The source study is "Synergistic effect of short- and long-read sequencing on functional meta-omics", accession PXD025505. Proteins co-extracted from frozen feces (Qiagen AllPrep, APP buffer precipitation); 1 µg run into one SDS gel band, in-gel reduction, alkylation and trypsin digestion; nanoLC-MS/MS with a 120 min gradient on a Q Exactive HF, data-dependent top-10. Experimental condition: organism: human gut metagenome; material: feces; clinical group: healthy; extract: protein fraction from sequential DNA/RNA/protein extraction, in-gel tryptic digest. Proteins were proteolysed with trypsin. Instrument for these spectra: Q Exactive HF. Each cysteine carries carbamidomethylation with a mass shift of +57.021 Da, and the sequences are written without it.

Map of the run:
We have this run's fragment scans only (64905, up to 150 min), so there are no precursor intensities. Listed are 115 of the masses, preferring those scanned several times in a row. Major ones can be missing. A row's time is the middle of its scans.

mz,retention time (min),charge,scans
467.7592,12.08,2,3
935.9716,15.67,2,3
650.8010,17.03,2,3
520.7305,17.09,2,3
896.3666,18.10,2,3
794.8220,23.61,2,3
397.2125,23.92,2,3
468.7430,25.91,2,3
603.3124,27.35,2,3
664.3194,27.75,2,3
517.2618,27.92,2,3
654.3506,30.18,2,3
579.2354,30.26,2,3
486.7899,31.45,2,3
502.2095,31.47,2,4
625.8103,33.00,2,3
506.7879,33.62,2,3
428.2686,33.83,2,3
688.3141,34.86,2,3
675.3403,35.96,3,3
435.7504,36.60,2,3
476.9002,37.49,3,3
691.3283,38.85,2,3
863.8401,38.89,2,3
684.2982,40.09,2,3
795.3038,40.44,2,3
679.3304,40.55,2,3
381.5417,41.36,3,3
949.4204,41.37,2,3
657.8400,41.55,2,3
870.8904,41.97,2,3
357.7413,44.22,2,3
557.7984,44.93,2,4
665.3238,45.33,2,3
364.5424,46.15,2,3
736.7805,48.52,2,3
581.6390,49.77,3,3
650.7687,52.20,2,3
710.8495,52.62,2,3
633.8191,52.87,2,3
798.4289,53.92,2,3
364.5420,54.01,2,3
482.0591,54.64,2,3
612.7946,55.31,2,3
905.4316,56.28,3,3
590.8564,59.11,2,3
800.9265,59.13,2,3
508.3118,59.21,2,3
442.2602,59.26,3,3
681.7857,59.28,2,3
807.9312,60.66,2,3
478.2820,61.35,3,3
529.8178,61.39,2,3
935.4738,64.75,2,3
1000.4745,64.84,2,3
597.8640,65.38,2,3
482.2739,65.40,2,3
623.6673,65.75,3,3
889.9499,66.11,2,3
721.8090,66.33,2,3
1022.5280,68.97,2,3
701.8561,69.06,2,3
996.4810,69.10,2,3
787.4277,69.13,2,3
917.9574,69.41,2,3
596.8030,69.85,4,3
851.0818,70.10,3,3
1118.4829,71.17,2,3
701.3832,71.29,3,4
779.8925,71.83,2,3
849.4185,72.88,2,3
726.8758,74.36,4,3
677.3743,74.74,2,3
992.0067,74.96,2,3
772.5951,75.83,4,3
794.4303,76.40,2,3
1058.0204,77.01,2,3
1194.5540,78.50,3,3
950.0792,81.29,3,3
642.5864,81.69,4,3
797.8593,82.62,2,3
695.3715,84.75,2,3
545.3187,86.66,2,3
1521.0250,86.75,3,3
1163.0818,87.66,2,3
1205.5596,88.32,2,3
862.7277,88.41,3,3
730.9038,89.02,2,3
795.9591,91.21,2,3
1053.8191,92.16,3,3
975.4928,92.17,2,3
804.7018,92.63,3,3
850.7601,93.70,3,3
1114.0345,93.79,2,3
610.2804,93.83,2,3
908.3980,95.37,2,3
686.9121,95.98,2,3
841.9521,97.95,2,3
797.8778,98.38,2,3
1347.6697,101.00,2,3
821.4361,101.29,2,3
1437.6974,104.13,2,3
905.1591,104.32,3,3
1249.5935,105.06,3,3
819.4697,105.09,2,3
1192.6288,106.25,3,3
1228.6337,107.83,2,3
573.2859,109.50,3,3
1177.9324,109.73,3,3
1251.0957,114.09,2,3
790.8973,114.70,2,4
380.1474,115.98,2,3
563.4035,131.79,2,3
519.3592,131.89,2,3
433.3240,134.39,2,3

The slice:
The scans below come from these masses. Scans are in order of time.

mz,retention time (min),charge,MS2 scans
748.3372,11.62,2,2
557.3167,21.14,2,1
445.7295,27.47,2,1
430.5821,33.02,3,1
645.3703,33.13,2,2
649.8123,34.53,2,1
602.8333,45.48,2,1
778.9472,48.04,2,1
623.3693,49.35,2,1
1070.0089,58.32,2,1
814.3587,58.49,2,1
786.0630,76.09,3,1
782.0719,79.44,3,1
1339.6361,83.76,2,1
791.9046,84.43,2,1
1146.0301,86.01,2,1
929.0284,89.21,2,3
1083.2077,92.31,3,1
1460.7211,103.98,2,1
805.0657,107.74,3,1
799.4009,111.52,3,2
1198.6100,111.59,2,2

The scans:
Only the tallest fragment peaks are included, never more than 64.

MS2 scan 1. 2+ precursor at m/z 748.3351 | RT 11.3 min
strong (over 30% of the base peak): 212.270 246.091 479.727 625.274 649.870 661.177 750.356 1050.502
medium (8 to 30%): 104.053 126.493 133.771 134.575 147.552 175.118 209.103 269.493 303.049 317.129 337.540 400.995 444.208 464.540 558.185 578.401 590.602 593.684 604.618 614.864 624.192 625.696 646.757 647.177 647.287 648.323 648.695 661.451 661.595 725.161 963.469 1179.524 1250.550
Peak identities: 104.053 -> imm M, 175.118 -> y1, 246.091 -> b2, 317.129 -> b3, 963.469 -> y8, 1050.502 -> y9
Leading candidate: MNAESGACEDKKR, 0.90

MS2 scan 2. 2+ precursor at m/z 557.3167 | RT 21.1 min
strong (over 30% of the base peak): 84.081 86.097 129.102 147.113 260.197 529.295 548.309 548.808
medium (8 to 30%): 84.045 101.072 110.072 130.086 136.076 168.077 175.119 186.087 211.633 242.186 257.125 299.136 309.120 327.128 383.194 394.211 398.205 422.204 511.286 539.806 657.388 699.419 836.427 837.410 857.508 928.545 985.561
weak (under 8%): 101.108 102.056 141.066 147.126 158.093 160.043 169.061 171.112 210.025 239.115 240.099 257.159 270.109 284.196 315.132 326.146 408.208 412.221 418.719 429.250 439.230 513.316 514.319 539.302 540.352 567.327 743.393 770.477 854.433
Peak identities: 84.045 -> imm Q-NH3, 84.081 -> imm K-NH3, 86.097 -> imm L/I, 101.072 -> a1, 101.108 -> imm K, 129.102 -> y1-H2O, 130.086 -> y1-NH3, 147.113 -> y1, 158.093 -> a2, 168.077 -> b2-H2O, 169.061 -> b2-NH3, 186.087 -> b2, 239.115 -> b3-H2O, 240.099 -> b3-NH3, 242.186 -> y2-H2O, 257.125 -> b3, 260.197 -> y2, 270.109 -> int(PGD), 326.146 -> b4-H2O, 327.128 -> b4-NH3, 383.194 -> int(PGDL), 398.205 -> int(KPGD), 418.719 -> b9-H2O++, 439.230 -> b5-H2O, 511.286 -> y5-H2O, 529.295 -> y5, 548.309 -> parent-H2O++, 548.808 -> parent-NH3++, 567.327 -> b6-H2O, 657.388 -> y6, 770.477 -> y7, 836.427 -> b9-H2O, 837.410 -> b9-NH3, 854.433 -> b9, 857.508 -> y8, 928.545 -> y9, 985.561 -> y10
Leading candidate: QGASIKPGDLK, 0.99

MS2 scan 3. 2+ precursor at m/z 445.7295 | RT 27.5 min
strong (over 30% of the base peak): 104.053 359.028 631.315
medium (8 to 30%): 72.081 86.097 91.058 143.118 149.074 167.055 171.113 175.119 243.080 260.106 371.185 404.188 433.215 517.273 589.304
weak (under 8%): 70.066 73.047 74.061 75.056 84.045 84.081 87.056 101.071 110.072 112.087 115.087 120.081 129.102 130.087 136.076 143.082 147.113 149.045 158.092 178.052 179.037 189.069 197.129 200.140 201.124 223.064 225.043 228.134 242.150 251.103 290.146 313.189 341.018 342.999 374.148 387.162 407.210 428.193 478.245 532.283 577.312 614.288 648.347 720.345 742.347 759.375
Peak identities: 72.081 -> imm V, 86.097 -> imm L/I, 87.056 -> imm N, 104.053 -> imm M, 112.087 -> imm R-NH3, 143.118 -> a2, 158.092 -> y1-NH3, 171.113 -> b2, 175.119 -> y1, 189.069 -> int(MG), 433.215 -> y4, 532.283 -> y5, 589.304 -> y6, 720.345 -> y7
Leading candidate: GIMGVGSNR, 0.99

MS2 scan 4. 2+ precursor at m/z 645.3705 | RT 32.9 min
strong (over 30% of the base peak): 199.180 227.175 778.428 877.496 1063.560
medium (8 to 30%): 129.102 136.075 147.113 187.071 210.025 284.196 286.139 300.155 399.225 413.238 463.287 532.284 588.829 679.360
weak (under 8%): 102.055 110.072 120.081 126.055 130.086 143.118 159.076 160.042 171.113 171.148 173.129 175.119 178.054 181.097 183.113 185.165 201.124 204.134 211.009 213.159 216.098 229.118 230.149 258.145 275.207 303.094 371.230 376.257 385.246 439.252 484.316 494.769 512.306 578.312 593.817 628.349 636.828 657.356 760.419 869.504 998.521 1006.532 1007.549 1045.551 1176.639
Peak identities: 102.055 -> imm E, 129.102 -> y1-H2O, 130.086 -> y1-NH3, 143.118 -> int(LG-CO), 147.113 -> y1, 159.076 -> int(GE-CO), 171.113 -> int(LG), 173.129 -> int(VT-CO), 183.113 -> int(VT-H2O), 187.071 -> int(GE), 199.180 -> a2, 201.124 -> int(VT), 227.175 -> b2, 229.118 -> int(EV), 230.149 -> int(TK), 275.207 -> y2, 284.196 -> b3, 286.139 -> int(GEV), 300.155 -> int(LGE), 376.257 -> y3, 385.246 -> a4, 399.225 -> int(LGEV), 413.238 -> b4, 439.252 -> y8++, 463.287 -> y4, 484.316 -> a5, 494.769 -> y9-H2O++, 512.306 -> b5, 532.284 -> y10++, 578.312 -> y5, 588.829 -> y11++, 679.360 -> y6, 760.419 -> y7-H2O, 778.428 -> y7, 877.496 -> y8, 1006.532 -> y9, 1045.551 -> y10-H2O, 1063.560 -> y10, 1176.639 -> y11
Leading candidate: LLGEVVTDSTKK, 0.99

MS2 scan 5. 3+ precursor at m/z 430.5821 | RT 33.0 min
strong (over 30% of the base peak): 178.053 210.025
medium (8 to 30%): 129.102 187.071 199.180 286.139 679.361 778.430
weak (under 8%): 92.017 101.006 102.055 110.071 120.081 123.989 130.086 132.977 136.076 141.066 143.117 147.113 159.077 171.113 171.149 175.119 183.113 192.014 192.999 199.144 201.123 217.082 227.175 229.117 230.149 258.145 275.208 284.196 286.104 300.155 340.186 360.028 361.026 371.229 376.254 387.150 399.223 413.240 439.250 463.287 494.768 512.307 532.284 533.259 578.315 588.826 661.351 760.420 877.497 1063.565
The same neutral mass as scan 4, at another charge and at about the same time. The peaks in common include that scan's y5, y6, y7, y8, y8++, y10, y10++ and y11++.
Peak identities: 102.055 -> imm E, 129.102 -> y1-H2O, 130.086 -> y1-NH3, 147.113 -> y1, 199.180 -> a2, 227.175 -> b2, 275.208 -> y2, 284.196 -> b3, 286.139 -> int(GEV), 300.155 -> int(LGE), 340.186 -> y6++, 376.254 -> y3, 399.223 -> int(LGEV), 413.240 -> b4, 439.250 -> y8++, 463.287 -> y4, 494.768 -> y9-H2O++, 512.307 -> b5, 532.284 -> y10++, 578.315 -> y5, 588.826 -> y11++, 661.351 -> y6-H2O, 679.361 -> y6, 760.420 -> y7-H2O, 778.430 -> y7, 877.497 -> y8, 1063.565 -> y10
Leading candidate: LLGEVVTDSTKK, 0.99

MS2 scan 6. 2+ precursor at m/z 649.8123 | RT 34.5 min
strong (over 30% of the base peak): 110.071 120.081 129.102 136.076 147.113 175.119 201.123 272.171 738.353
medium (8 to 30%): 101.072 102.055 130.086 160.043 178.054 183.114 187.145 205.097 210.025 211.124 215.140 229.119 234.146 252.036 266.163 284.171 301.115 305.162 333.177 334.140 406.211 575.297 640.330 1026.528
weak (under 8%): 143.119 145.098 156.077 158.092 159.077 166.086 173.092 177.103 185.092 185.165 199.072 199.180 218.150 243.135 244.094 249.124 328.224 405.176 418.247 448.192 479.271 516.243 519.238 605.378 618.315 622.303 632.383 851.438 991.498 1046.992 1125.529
Peak identities: 101.072 -> imm Q, 102.055 -> imm E, 110.071 -> imm H, 120.081 -> imm F, 129.102 -> y1-H2O, 130.086 -> y1-NH3, 136.076 -> imm Y, 147.113 -> y1, 177.103 -> a2, 205.097 -> b2, 266.163 -> y2-H2O, 284.171 -> y2, 301.115 -> int(GEN), 334.140 -> b3, 575.297 -> y4, 738.353 -> y5, 851.438 -> y6
Leading candidate: FGENIYYQHK, 0.99

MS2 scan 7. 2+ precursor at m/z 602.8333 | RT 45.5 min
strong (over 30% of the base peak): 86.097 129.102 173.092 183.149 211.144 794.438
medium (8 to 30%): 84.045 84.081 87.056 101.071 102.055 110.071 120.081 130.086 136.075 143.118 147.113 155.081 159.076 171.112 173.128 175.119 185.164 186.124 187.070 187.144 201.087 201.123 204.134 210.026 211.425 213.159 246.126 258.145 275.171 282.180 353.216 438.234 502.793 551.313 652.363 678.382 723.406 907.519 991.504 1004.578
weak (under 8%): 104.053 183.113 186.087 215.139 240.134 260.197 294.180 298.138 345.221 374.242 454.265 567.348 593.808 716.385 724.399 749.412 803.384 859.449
Peak identities: 84.045 -> imm E-H2O, 84.081 -> imm K-NH3, 86.097 -> imm L/I, 101.071 -> imm Q, 102.055 -> imm E, 129.102 -> y1-H2O, 130.086 -> y1-NH3, 136.075 -> imm Y, 147.113 -> y1, 173.092 -> a2, 183.149 -> int(PI-CO), 187.144 -> int(TL-CO), 201.087 -> b2, 211.144 -> int(PI), 215.139 -> int(TL), 258.145 -> y2-NH3, 275.171 -> y2, 282.180 -> int(PIA), 298.138 -> b3, 353.216 -> int(PIAA), 438.234 -> y3, 454.265 -> y8++, 502.793 -> y9++, 551.313 -> y4, 567.348 -> int(PIAATL), 652.363 -> y5, 723.406 -> y6, 749.412 -> b8-H2O, 794.438 -> y7, 907.519 -> y8, 1004.578 -> y9
Leading candidate: AEPIAATLYQK, 0.99

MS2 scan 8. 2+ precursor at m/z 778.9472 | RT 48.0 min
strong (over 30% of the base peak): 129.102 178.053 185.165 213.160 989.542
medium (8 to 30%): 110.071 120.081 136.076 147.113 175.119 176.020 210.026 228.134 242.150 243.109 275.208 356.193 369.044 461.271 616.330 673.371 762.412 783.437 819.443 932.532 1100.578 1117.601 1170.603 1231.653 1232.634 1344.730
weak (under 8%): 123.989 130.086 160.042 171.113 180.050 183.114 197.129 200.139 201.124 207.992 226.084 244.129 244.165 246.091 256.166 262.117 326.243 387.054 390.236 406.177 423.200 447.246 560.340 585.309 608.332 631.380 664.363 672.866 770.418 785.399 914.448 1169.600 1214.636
Peak identities: 129.102 -> y1-H2O, 130.086 -> y1-NH3, 147.113 -> y1, 171.113 -> int(GL), 185.165 -> a2, 200.139 -> int(IN-CO), 213.160 -> b2, 228.134 -> int(IN), 242.150 -> int(AVA), 243.109 -> int(NQ), 244.129 -> int(DK), 275.208 -> y2, 326.243 -> b3, 356.193 -> int(INQ), 390.236 -> y3, 461.271 -> y4, 560.340 -> y5, 608.332 -> b6-NH3, 616.330 -> y12++, 631.380 -> y6, 664.363 -> y13-NH3++, 672.866 -> y13++, 762.412 -> y7, 770.418 -> parent-NH3++, 819.443 -> y8, 932.532 -> y9, 989.542 -> y10, 1100.578 -> y11-NH3, 1117.601 -> y11, 1214.636 -> y12-NH3, 1231.653 -> y12, 1344.730 -> y13
Leading candidate: IVINQGLGMAVADKK, 0.99

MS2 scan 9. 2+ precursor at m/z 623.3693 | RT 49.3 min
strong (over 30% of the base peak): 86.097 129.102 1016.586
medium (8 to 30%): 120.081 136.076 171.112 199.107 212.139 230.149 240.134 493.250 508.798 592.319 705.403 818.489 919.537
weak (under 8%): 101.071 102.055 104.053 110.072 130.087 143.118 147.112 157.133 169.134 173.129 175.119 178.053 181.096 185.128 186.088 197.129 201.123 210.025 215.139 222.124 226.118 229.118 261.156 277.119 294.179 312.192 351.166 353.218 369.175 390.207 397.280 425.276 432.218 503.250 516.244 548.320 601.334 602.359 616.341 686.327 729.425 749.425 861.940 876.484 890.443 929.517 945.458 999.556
Peak identities: 86.097 -> imm L/I, 120.081 -> imm F, 171.112 -> int(PT-CO), 175.119 -> y1, 181.096 -> int(PT-H2O), 197.129 -> int(TL-H2O), 199.107 -> int(PT), 212.139 -> b2-H2O, 215.139 -> int(TL), 230.149 -> b2, 294.179 -> int(PTL-H2O), 312.192 -> int(PTL), 425.276 -> int(PTLL), 493.250 -> y4, 508.798 -> y9++, 592.319 -> y5, 705.403 -> y6, 818.489 -> y7, 919.537 -> y8, 999.556 -> y9-NH3, 1016.586 -> y9
Leading candidate: TKPTLLVNFGR, 0.99

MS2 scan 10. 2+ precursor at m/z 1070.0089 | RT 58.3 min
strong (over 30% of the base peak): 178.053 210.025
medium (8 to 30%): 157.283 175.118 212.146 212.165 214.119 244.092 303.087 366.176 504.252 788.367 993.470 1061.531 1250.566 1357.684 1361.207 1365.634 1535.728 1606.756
Peak identities: 175.118 -> y1, 214.119 -> int(AAA), 244.092 -> b2, 504.252 -> y4, 993.470 -> y8, 1365.634 -> y11, 1535.728 -> y13
Leading candidate: DQFAAAGIDKEFVQDNQSR, 0.90

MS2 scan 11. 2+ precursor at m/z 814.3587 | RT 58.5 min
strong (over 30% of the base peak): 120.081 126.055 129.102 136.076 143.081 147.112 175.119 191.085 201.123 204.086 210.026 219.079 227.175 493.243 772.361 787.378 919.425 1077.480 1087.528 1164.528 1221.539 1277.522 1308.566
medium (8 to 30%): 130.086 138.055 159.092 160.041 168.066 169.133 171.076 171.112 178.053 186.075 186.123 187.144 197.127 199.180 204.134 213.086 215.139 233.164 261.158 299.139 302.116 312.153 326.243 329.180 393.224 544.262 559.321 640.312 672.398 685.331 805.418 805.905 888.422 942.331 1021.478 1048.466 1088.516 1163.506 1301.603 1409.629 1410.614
Peak identities: 120.081 -> imm F, 136.076 -> imm Y, 175.119 -> y1, 191.085 -> a2, 219.079 -> b2, 302.116 -> b3-H2O, 393.224 -> y3, 685.331 -> y5, 772.361 -> y6, 919.425 -> y7, 1077.480 -> y9, 1164.528 -> y10, 1221.539 -> y11, 1308.566 -> y12, 1409.629 -> y13
Leading candidate: SMTSGSGTFSYEFAR, 0.99

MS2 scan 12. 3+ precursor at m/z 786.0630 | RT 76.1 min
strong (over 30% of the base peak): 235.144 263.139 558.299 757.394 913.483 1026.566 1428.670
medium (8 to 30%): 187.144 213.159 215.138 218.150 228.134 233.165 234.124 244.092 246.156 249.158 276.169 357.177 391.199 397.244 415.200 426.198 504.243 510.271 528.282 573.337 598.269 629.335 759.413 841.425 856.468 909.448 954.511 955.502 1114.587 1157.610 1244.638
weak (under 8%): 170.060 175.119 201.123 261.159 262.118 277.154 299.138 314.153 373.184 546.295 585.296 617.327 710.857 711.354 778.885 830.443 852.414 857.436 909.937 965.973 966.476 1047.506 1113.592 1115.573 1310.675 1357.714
Peak identities: 201.123 -> y2-NH3, 218.150 -> y2, 235.144 -> a2, 263.139 -> b2, 357.177 -> int(QDL), 391.199 -> int(YLN), 426.198 -> b3, 778.885 -> y13++, 852.414 -> y14++, 909.448 -> y15++, 965.973 -> y16++, 966.476 -> y16++ M+1, 1047.506 -> y17++, 1428.670 -> y12
Leading candidate: VYYLNFKPEQDQAWQDLAK, 0.90

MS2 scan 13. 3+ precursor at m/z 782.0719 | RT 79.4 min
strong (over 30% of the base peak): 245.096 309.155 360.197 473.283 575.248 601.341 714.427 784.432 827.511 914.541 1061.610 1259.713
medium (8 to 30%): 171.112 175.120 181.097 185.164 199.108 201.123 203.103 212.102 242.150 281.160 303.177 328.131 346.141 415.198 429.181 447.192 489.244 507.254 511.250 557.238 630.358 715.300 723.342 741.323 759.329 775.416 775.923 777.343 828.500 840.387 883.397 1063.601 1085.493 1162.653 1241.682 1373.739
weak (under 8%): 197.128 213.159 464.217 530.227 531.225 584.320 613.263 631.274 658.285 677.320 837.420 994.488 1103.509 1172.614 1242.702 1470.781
Peak identities: 171.112 -> int(IG), 175.120 -> y1, 181.097 -> int(TP-H2O), 199.108 -> int(TP), 201.123 -> int(SL), 203.103 -> b2, 212.102 -> int(PN), 242.150 -> int(LQ), 245.096 -> int(PM(ox)), 303.177 -> y2, 309.155 -> int(PPN), 328.131 -> int(TPM(ox)-H2O), 346.141 -> int(TPM(ox)), 360.197 -> y3, 429.181 -> b4-H2O, 447.192 -> b4, 473.283 -> y4, 507.254 -> int(PPNPT), 530.227 -> b5-H2O, 575.248 -> int(PM(ox)TTQ), 584.320 -> y5-NH3, 601.341 -> y5, 630.358 -> y11++, 631.274 -> b6-H2O, 714.427 -> y6, 759.329 -> b7-H2O, 775.416 -> y14-H2O++, 775.923 -> y14-NH3++, 777.343 -> b7, 784.432 -> y14++, 827.511 -> y7, 914.541 -> y8, 1061.610 -> y9, 1085.493 -> b10, 1162.653 -> y10, 1241.682 -> y11-H2O, 1242.702 -> y11-NH3, 1259.713 -> y11, 1373.739 -> y12, 1470.781 -> y13
Leading candidate: TTPM(ox)TTQPPNPTFSLLQIGQR, 0.99

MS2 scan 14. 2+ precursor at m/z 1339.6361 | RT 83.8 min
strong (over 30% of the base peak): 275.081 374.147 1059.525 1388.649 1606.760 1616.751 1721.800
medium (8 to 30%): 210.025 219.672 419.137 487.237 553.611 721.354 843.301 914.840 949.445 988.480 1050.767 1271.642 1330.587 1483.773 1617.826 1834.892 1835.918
Peak identities: 275.081 -> b2, 374.147 -> b3, 487.237 -> b4, 721.354 -> y6, 1388.649 -> y12
Leading candidate: NCVLMQDTVVEPNVELDCVVTDK picked at isotope +1, 0.60

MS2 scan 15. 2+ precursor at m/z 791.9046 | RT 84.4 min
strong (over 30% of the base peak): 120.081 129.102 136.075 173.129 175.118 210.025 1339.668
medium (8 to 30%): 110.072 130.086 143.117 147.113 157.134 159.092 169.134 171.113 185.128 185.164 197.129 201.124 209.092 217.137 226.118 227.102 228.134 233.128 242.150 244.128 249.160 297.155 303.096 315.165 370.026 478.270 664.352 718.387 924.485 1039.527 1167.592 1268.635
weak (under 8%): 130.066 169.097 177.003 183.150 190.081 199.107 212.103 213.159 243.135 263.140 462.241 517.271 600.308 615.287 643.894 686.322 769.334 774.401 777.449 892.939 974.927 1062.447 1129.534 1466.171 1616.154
Peak identities: 120.081 -> imm F, 159.092 -> imm W, 175.118 -> y1, 226.118 -> b2-H2O, 227.102 -> b2-NH3, 244.128 -> b2, 297.155 -> b3-H2O, 315.165 -> b3, 478.270 -> y4, 664.352 -> y5, 777.449 -> y6, 1039.527 -> y8, 1167.592 -> y9, 1268.635 -> y10, 1339.668 -> y11
Leading candidate: DKATQDFLWGFVR, 0.99

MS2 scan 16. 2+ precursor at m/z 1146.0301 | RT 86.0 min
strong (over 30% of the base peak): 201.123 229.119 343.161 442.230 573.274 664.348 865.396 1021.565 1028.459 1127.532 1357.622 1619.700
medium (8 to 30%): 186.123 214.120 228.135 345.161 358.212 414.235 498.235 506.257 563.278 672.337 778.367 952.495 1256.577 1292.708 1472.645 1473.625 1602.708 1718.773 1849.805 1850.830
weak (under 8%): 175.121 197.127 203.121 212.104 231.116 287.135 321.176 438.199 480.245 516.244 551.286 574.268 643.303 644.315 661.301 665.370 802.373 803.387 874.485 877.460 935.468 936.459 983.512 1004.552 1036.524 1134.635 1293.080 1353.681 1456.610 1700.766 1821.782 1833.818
Peak identities: 186.123 -> int(NV-CO), 201.123 -> a2, 203.121 -> int(VM-CO), 214.120 -> int(NV), 228.135 -> int(IN), 229.119 -> b2, 231.116 -> int(VM), 321.176 -> y3, 343.161 -> b3, 345.161 -> int(NVM), 414.235 -> a4, 442.230 -> b4, 506.257 -> y5, 563.278 -> y6, 573.274 -> b5, 672.337 -> b6, 778.367 -> y8, 802.373 -> b7-NH3, 865.396 -> y9, 1028.459 -> y10, 1127.532 -> y11, 1256.577 -> y12, 1357.622 -> y13, 1472.645 -> y14, 1602.708 -> y15-NH3, 1619.700 -> y15, 1700.766 -> y16-H2O, 1718.773 -> y16, 1849.805 -> y17
Leading candidate: DINVMVFDTEVYSNTGGQSSK, 0.99

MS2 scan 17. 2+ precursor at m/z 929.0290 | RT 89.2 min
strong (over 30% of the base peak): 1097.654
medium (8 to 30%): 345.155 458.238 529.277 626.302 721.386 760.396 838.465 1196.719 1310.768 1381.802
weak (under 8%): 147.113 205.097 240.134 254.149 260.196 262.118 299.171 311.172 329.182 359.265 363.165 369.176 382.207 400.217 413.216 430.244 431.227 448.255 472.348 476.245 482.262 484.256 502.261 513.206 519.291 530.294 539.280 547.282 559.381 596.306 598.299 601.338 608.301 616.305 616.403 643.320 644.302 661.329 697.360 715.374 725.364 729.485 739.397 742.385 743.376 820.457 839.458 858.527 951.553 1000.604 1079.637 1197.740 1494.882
Peak identities: 147.113 -> y1, 205.097 -> b2, 240.134 -> int(PAA), 260.196 -> y2, 262.118 -> b3, 299.171 -> int(LAN), 311.172 -> int(NVP), 329.182 -> int(GGTL), 345.155 -> b4-H2O, 359.265 -> y3, 363.165 -> b4, 369.176 -> int(PAAE), 382.207 -> int(ANVP), 400.217 -> int(TLAN), 448.255 -> a5, 458.238 -> b5-H2O, 472.348 -> y4, 476.245 -> b5, 482.262 -> int(PAAEL), 519.291 -> a6, 529.277 -> b6-H2O, 539.280 -> int(PAAELG), 547.282 -> b6, 559.381 -> y5, 616.403 -> y6, 643.320 -> b7-H2O, 644.302 -> b7-NH3, 661.329 -> b7, 729.485 -> y7, 742.385 -> b8-H2O, 743.376 -> b8-NH3, 760.396 -> b8, 858.527 -> y8, 1000.604 -> y10, 1079.637 -> y11-H2O, 1097.654 -> y11, 1196.719 -> y12, 1310.768 -> y13, 1381.802 -> y14, 1494.882 -> y15
Leading candidate: FGGTLANVPAAELGSIVIK, 0.99

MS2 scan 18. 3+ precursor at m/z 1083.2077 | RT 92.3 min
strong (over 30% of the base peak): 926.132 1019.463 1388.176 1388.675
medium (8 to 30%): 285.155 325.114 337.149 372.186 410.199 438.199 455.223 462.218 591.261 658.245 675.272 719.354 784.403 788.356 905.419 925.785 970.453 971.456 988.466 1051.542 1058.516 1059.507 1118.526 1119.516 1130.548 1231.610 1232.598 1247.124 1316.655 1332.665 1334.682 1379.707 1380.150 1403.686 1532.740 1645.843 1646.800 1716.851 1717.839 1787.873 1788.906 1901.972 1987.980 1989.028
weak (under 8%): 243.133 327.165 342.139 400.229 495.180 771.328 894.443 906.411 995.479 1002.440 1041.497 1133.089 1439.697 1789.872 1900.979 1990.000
Peak identities: 285.155 -> b3, 372.186 -> b4, 455.223 -> b5-H2O, 462.218 -> y4, 591.261 -> y5, 675.272 -> int(PGENNY), 719.354 -> y6, 894.443 -> y17++, 905.419 -> y8, 1002.440 -> y9-NH3, 1019.463 -> y9, 1118.526 -> y10, 1231.610 -> y11, 1332.665 -> y12, 1388.176 -> y26++, 1388.675 -> y26++ M+1, 1403.686 -> y13, 1532.740 -> y14, 1645.843 -> y15, 1716.851 -> y16, 1787.873 -> y17, 1900.979 -> y18, 1901.972 -> y18 M+1, 1987.980 -> y19
Leading candidate: GNLSTPGENNYISIAALEATLVNGEKEGEEK, 0.99

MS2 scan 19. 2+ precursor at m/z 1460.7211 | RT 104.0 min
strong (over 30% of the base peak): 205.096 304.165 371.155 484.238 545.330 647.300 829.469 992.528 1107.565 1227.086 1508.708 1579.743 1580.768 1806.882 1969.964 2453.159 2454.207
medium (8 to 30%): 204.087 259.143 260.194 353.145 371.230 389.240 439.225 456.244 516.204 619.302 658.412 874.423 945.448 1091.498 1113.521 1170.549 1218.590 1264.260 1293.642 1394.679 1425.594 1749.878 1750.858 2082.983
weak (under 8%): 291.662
Peak identities: 205.096 -> b2, 260.194 -> y2, 304.165 -> b3, 371.155 -> int(PGSE), 371.230 -> y3-H2O, 389.240 -> y3, 484.238 -> int(PGSEI), 545.330 -> y5, 647.300 -> int(PGSEIY), 658.412 -> y6, 829.469 -> y8, 992.528 -> y9, 1107.565 -> y10, 1113.521 -> b10, 1170.549 -> b11, 1218.590 -> y23-NH3++, 1227.086 -> y23++, 1293.642 -> y11, 1394.679 -> y12, 1508.708 -> y13, 1749.878 -> y16, 1806.882 -> y17, 1969.964 -> y18, 2453.159 -> y23
Leading candidate: GFVYPGSEIYGGLANTWDYGNLGVELK picked at isotope +1, 0.99

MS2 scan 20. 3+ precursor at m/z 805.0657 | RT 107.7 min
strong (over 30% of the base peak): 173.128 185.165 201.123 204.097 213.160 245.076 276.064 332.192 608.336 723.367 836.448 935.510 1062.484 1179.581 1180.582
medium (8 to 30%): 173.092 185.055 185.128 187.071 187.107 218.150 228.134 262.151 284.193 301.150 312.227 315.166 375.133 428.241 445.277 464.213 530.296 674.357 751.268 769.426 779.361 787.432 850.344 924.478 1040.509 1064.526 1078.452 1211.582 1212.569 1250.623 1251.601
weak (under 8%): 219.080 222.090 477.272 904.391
Peak identities: 185.165 -> a2, 187.071 -> int(AD), 201.123 -> y2-NH3, 213.160 -> b2, 218.150 -> y2, 219.080 -> int(AM(ox)), 228.134 -> int(LN), 245.076 -> int(DE), 276.064 -> int(CD), 312.227 -> b3, 315.166 -> y3-NH3, 332.192 -> y3, 375.133 -> int(CDV), 445.277 -> y4, 530.296 -> b5, 608.336 -> y5, 674.357 -> b7, 723.367 -> y6, 769.426 -> b8-H2O, 787.432 -> b8, 836.448 -> y7, 935.510 -> y8, 1062.484 -> b10, 1179.581 -> y10, 1180.582 -> y10 M+1, 1250.623 -> y11
Leading candidate: VIVAM(ox)GSICDVADEVIDYLNAK picked at isotope +2, 0.99

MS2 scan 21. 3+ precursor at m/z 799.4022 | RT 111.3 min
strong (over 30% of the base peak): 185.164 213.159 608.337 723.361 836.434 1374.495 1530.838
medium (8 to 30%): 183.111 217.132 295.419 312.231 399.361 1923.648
Peak identities: 185.164 -> a2, 213.159 -> b2, 312.231 -> b3, 608.337 -> y5, 723.361 -> y6
Leading candidate: VIVAMGSICDVADEVIDYLNAK picked at isotope +1, 0.60

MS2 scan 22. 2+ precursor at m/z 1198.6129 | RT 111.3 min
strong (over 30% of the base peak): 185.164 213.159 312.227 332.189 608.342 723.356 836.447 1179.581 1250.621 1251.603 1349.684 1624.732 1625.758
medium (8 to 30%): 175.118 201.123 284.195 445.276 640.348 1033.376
Peak identities: 185.164 -> a2, 201.123 -> y2-NH3, 213.159 -> b2, 284.195 -> int(IVA), 312.227 -> b3, 332.189 -> y3, 445.276 -> y4, 608.342 -> y5, 640.348 -> b7-H2O, 723.356 -> y6, 836.447 -> y7, 1179.581 -> y10, 1250.621 -> y11, 1349.684 -> y12, 1624.732 -> y14
Leading candidate: VIVAMGSICDVADEVIDYLNAK picked at isotope +1, 0.90

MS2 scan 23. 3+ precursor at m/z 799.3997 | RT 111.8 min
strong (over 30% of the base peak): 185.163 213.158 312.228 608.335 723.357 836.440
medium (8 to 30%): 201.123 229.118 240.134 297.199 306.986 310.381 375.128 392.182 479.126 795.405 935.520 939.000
Peak identities: 185.163 -> a2, 201.123 -> y2-NH3, 213.158 -> b2, 229.118 -> int(EV), 312.228 -> b3, 375.128 -> int(CDV), 392.182 -> int(IDY), 608.335 -> y5, 723.357 -> y6, 836.440 -> y7, 935.520 -> y8
Leading candidate: VIVAMGSICDVADEVIDYLNAK picked at isotope +1, 0.90

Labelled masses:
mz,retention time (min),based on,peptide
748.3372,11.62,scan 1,MNAESGACEDKKR
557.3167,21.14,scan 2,QGASIKPGDLK
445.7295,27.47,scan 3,GIMGVGSNR
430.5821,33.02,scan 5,LLGEVVTDSTKK
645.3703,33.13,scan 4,LLGEVVTDSTKK
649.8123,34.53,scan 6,FGENIYYQHK
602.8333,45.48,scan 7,AEPIAATLYQK
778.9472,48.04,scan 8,IVINQGLGMAVADKK
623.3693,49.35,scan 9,TKPTLLVNFGR
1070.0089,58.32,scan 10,DQFAAAGIDKEFVQDNQSR
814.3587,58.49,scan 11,SMTSGSGTFSYEFAR
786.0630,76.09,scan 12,VYYLNFKPEQDQAWQDLAK
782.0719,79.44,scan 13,TTPM(ox)TTQPPNPTFSLLQIGQR
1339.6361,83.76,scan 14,NCVLMQDTVVEPNVELDCVVTDK picked at isotope +1 (uncertain)
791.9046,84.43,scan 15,DKATQDFLWGFVR
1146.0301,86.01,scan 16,DINVMVFDTEVYSNTGGQSSK
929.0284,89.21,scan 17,FGGTLANVPAAELGSIVIK
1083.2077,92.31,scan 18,GNLSTPGENNYISIAALEATLVNGEKEGEEK
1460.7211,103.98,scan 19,GFVYPGSEIYGGLANTWDYGNLGVELK picked at isotope +1
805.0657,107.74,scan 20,VIVAM(ox)GSICDVADEVIDYLNAK picked at isotope +2
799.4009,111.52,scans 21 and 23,VIVAMGSICDVADEVIDYLNAK picked at isotope +1
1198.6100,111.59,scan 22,VIVAMGSICDVADEVIDYLNAK picked at isotope +1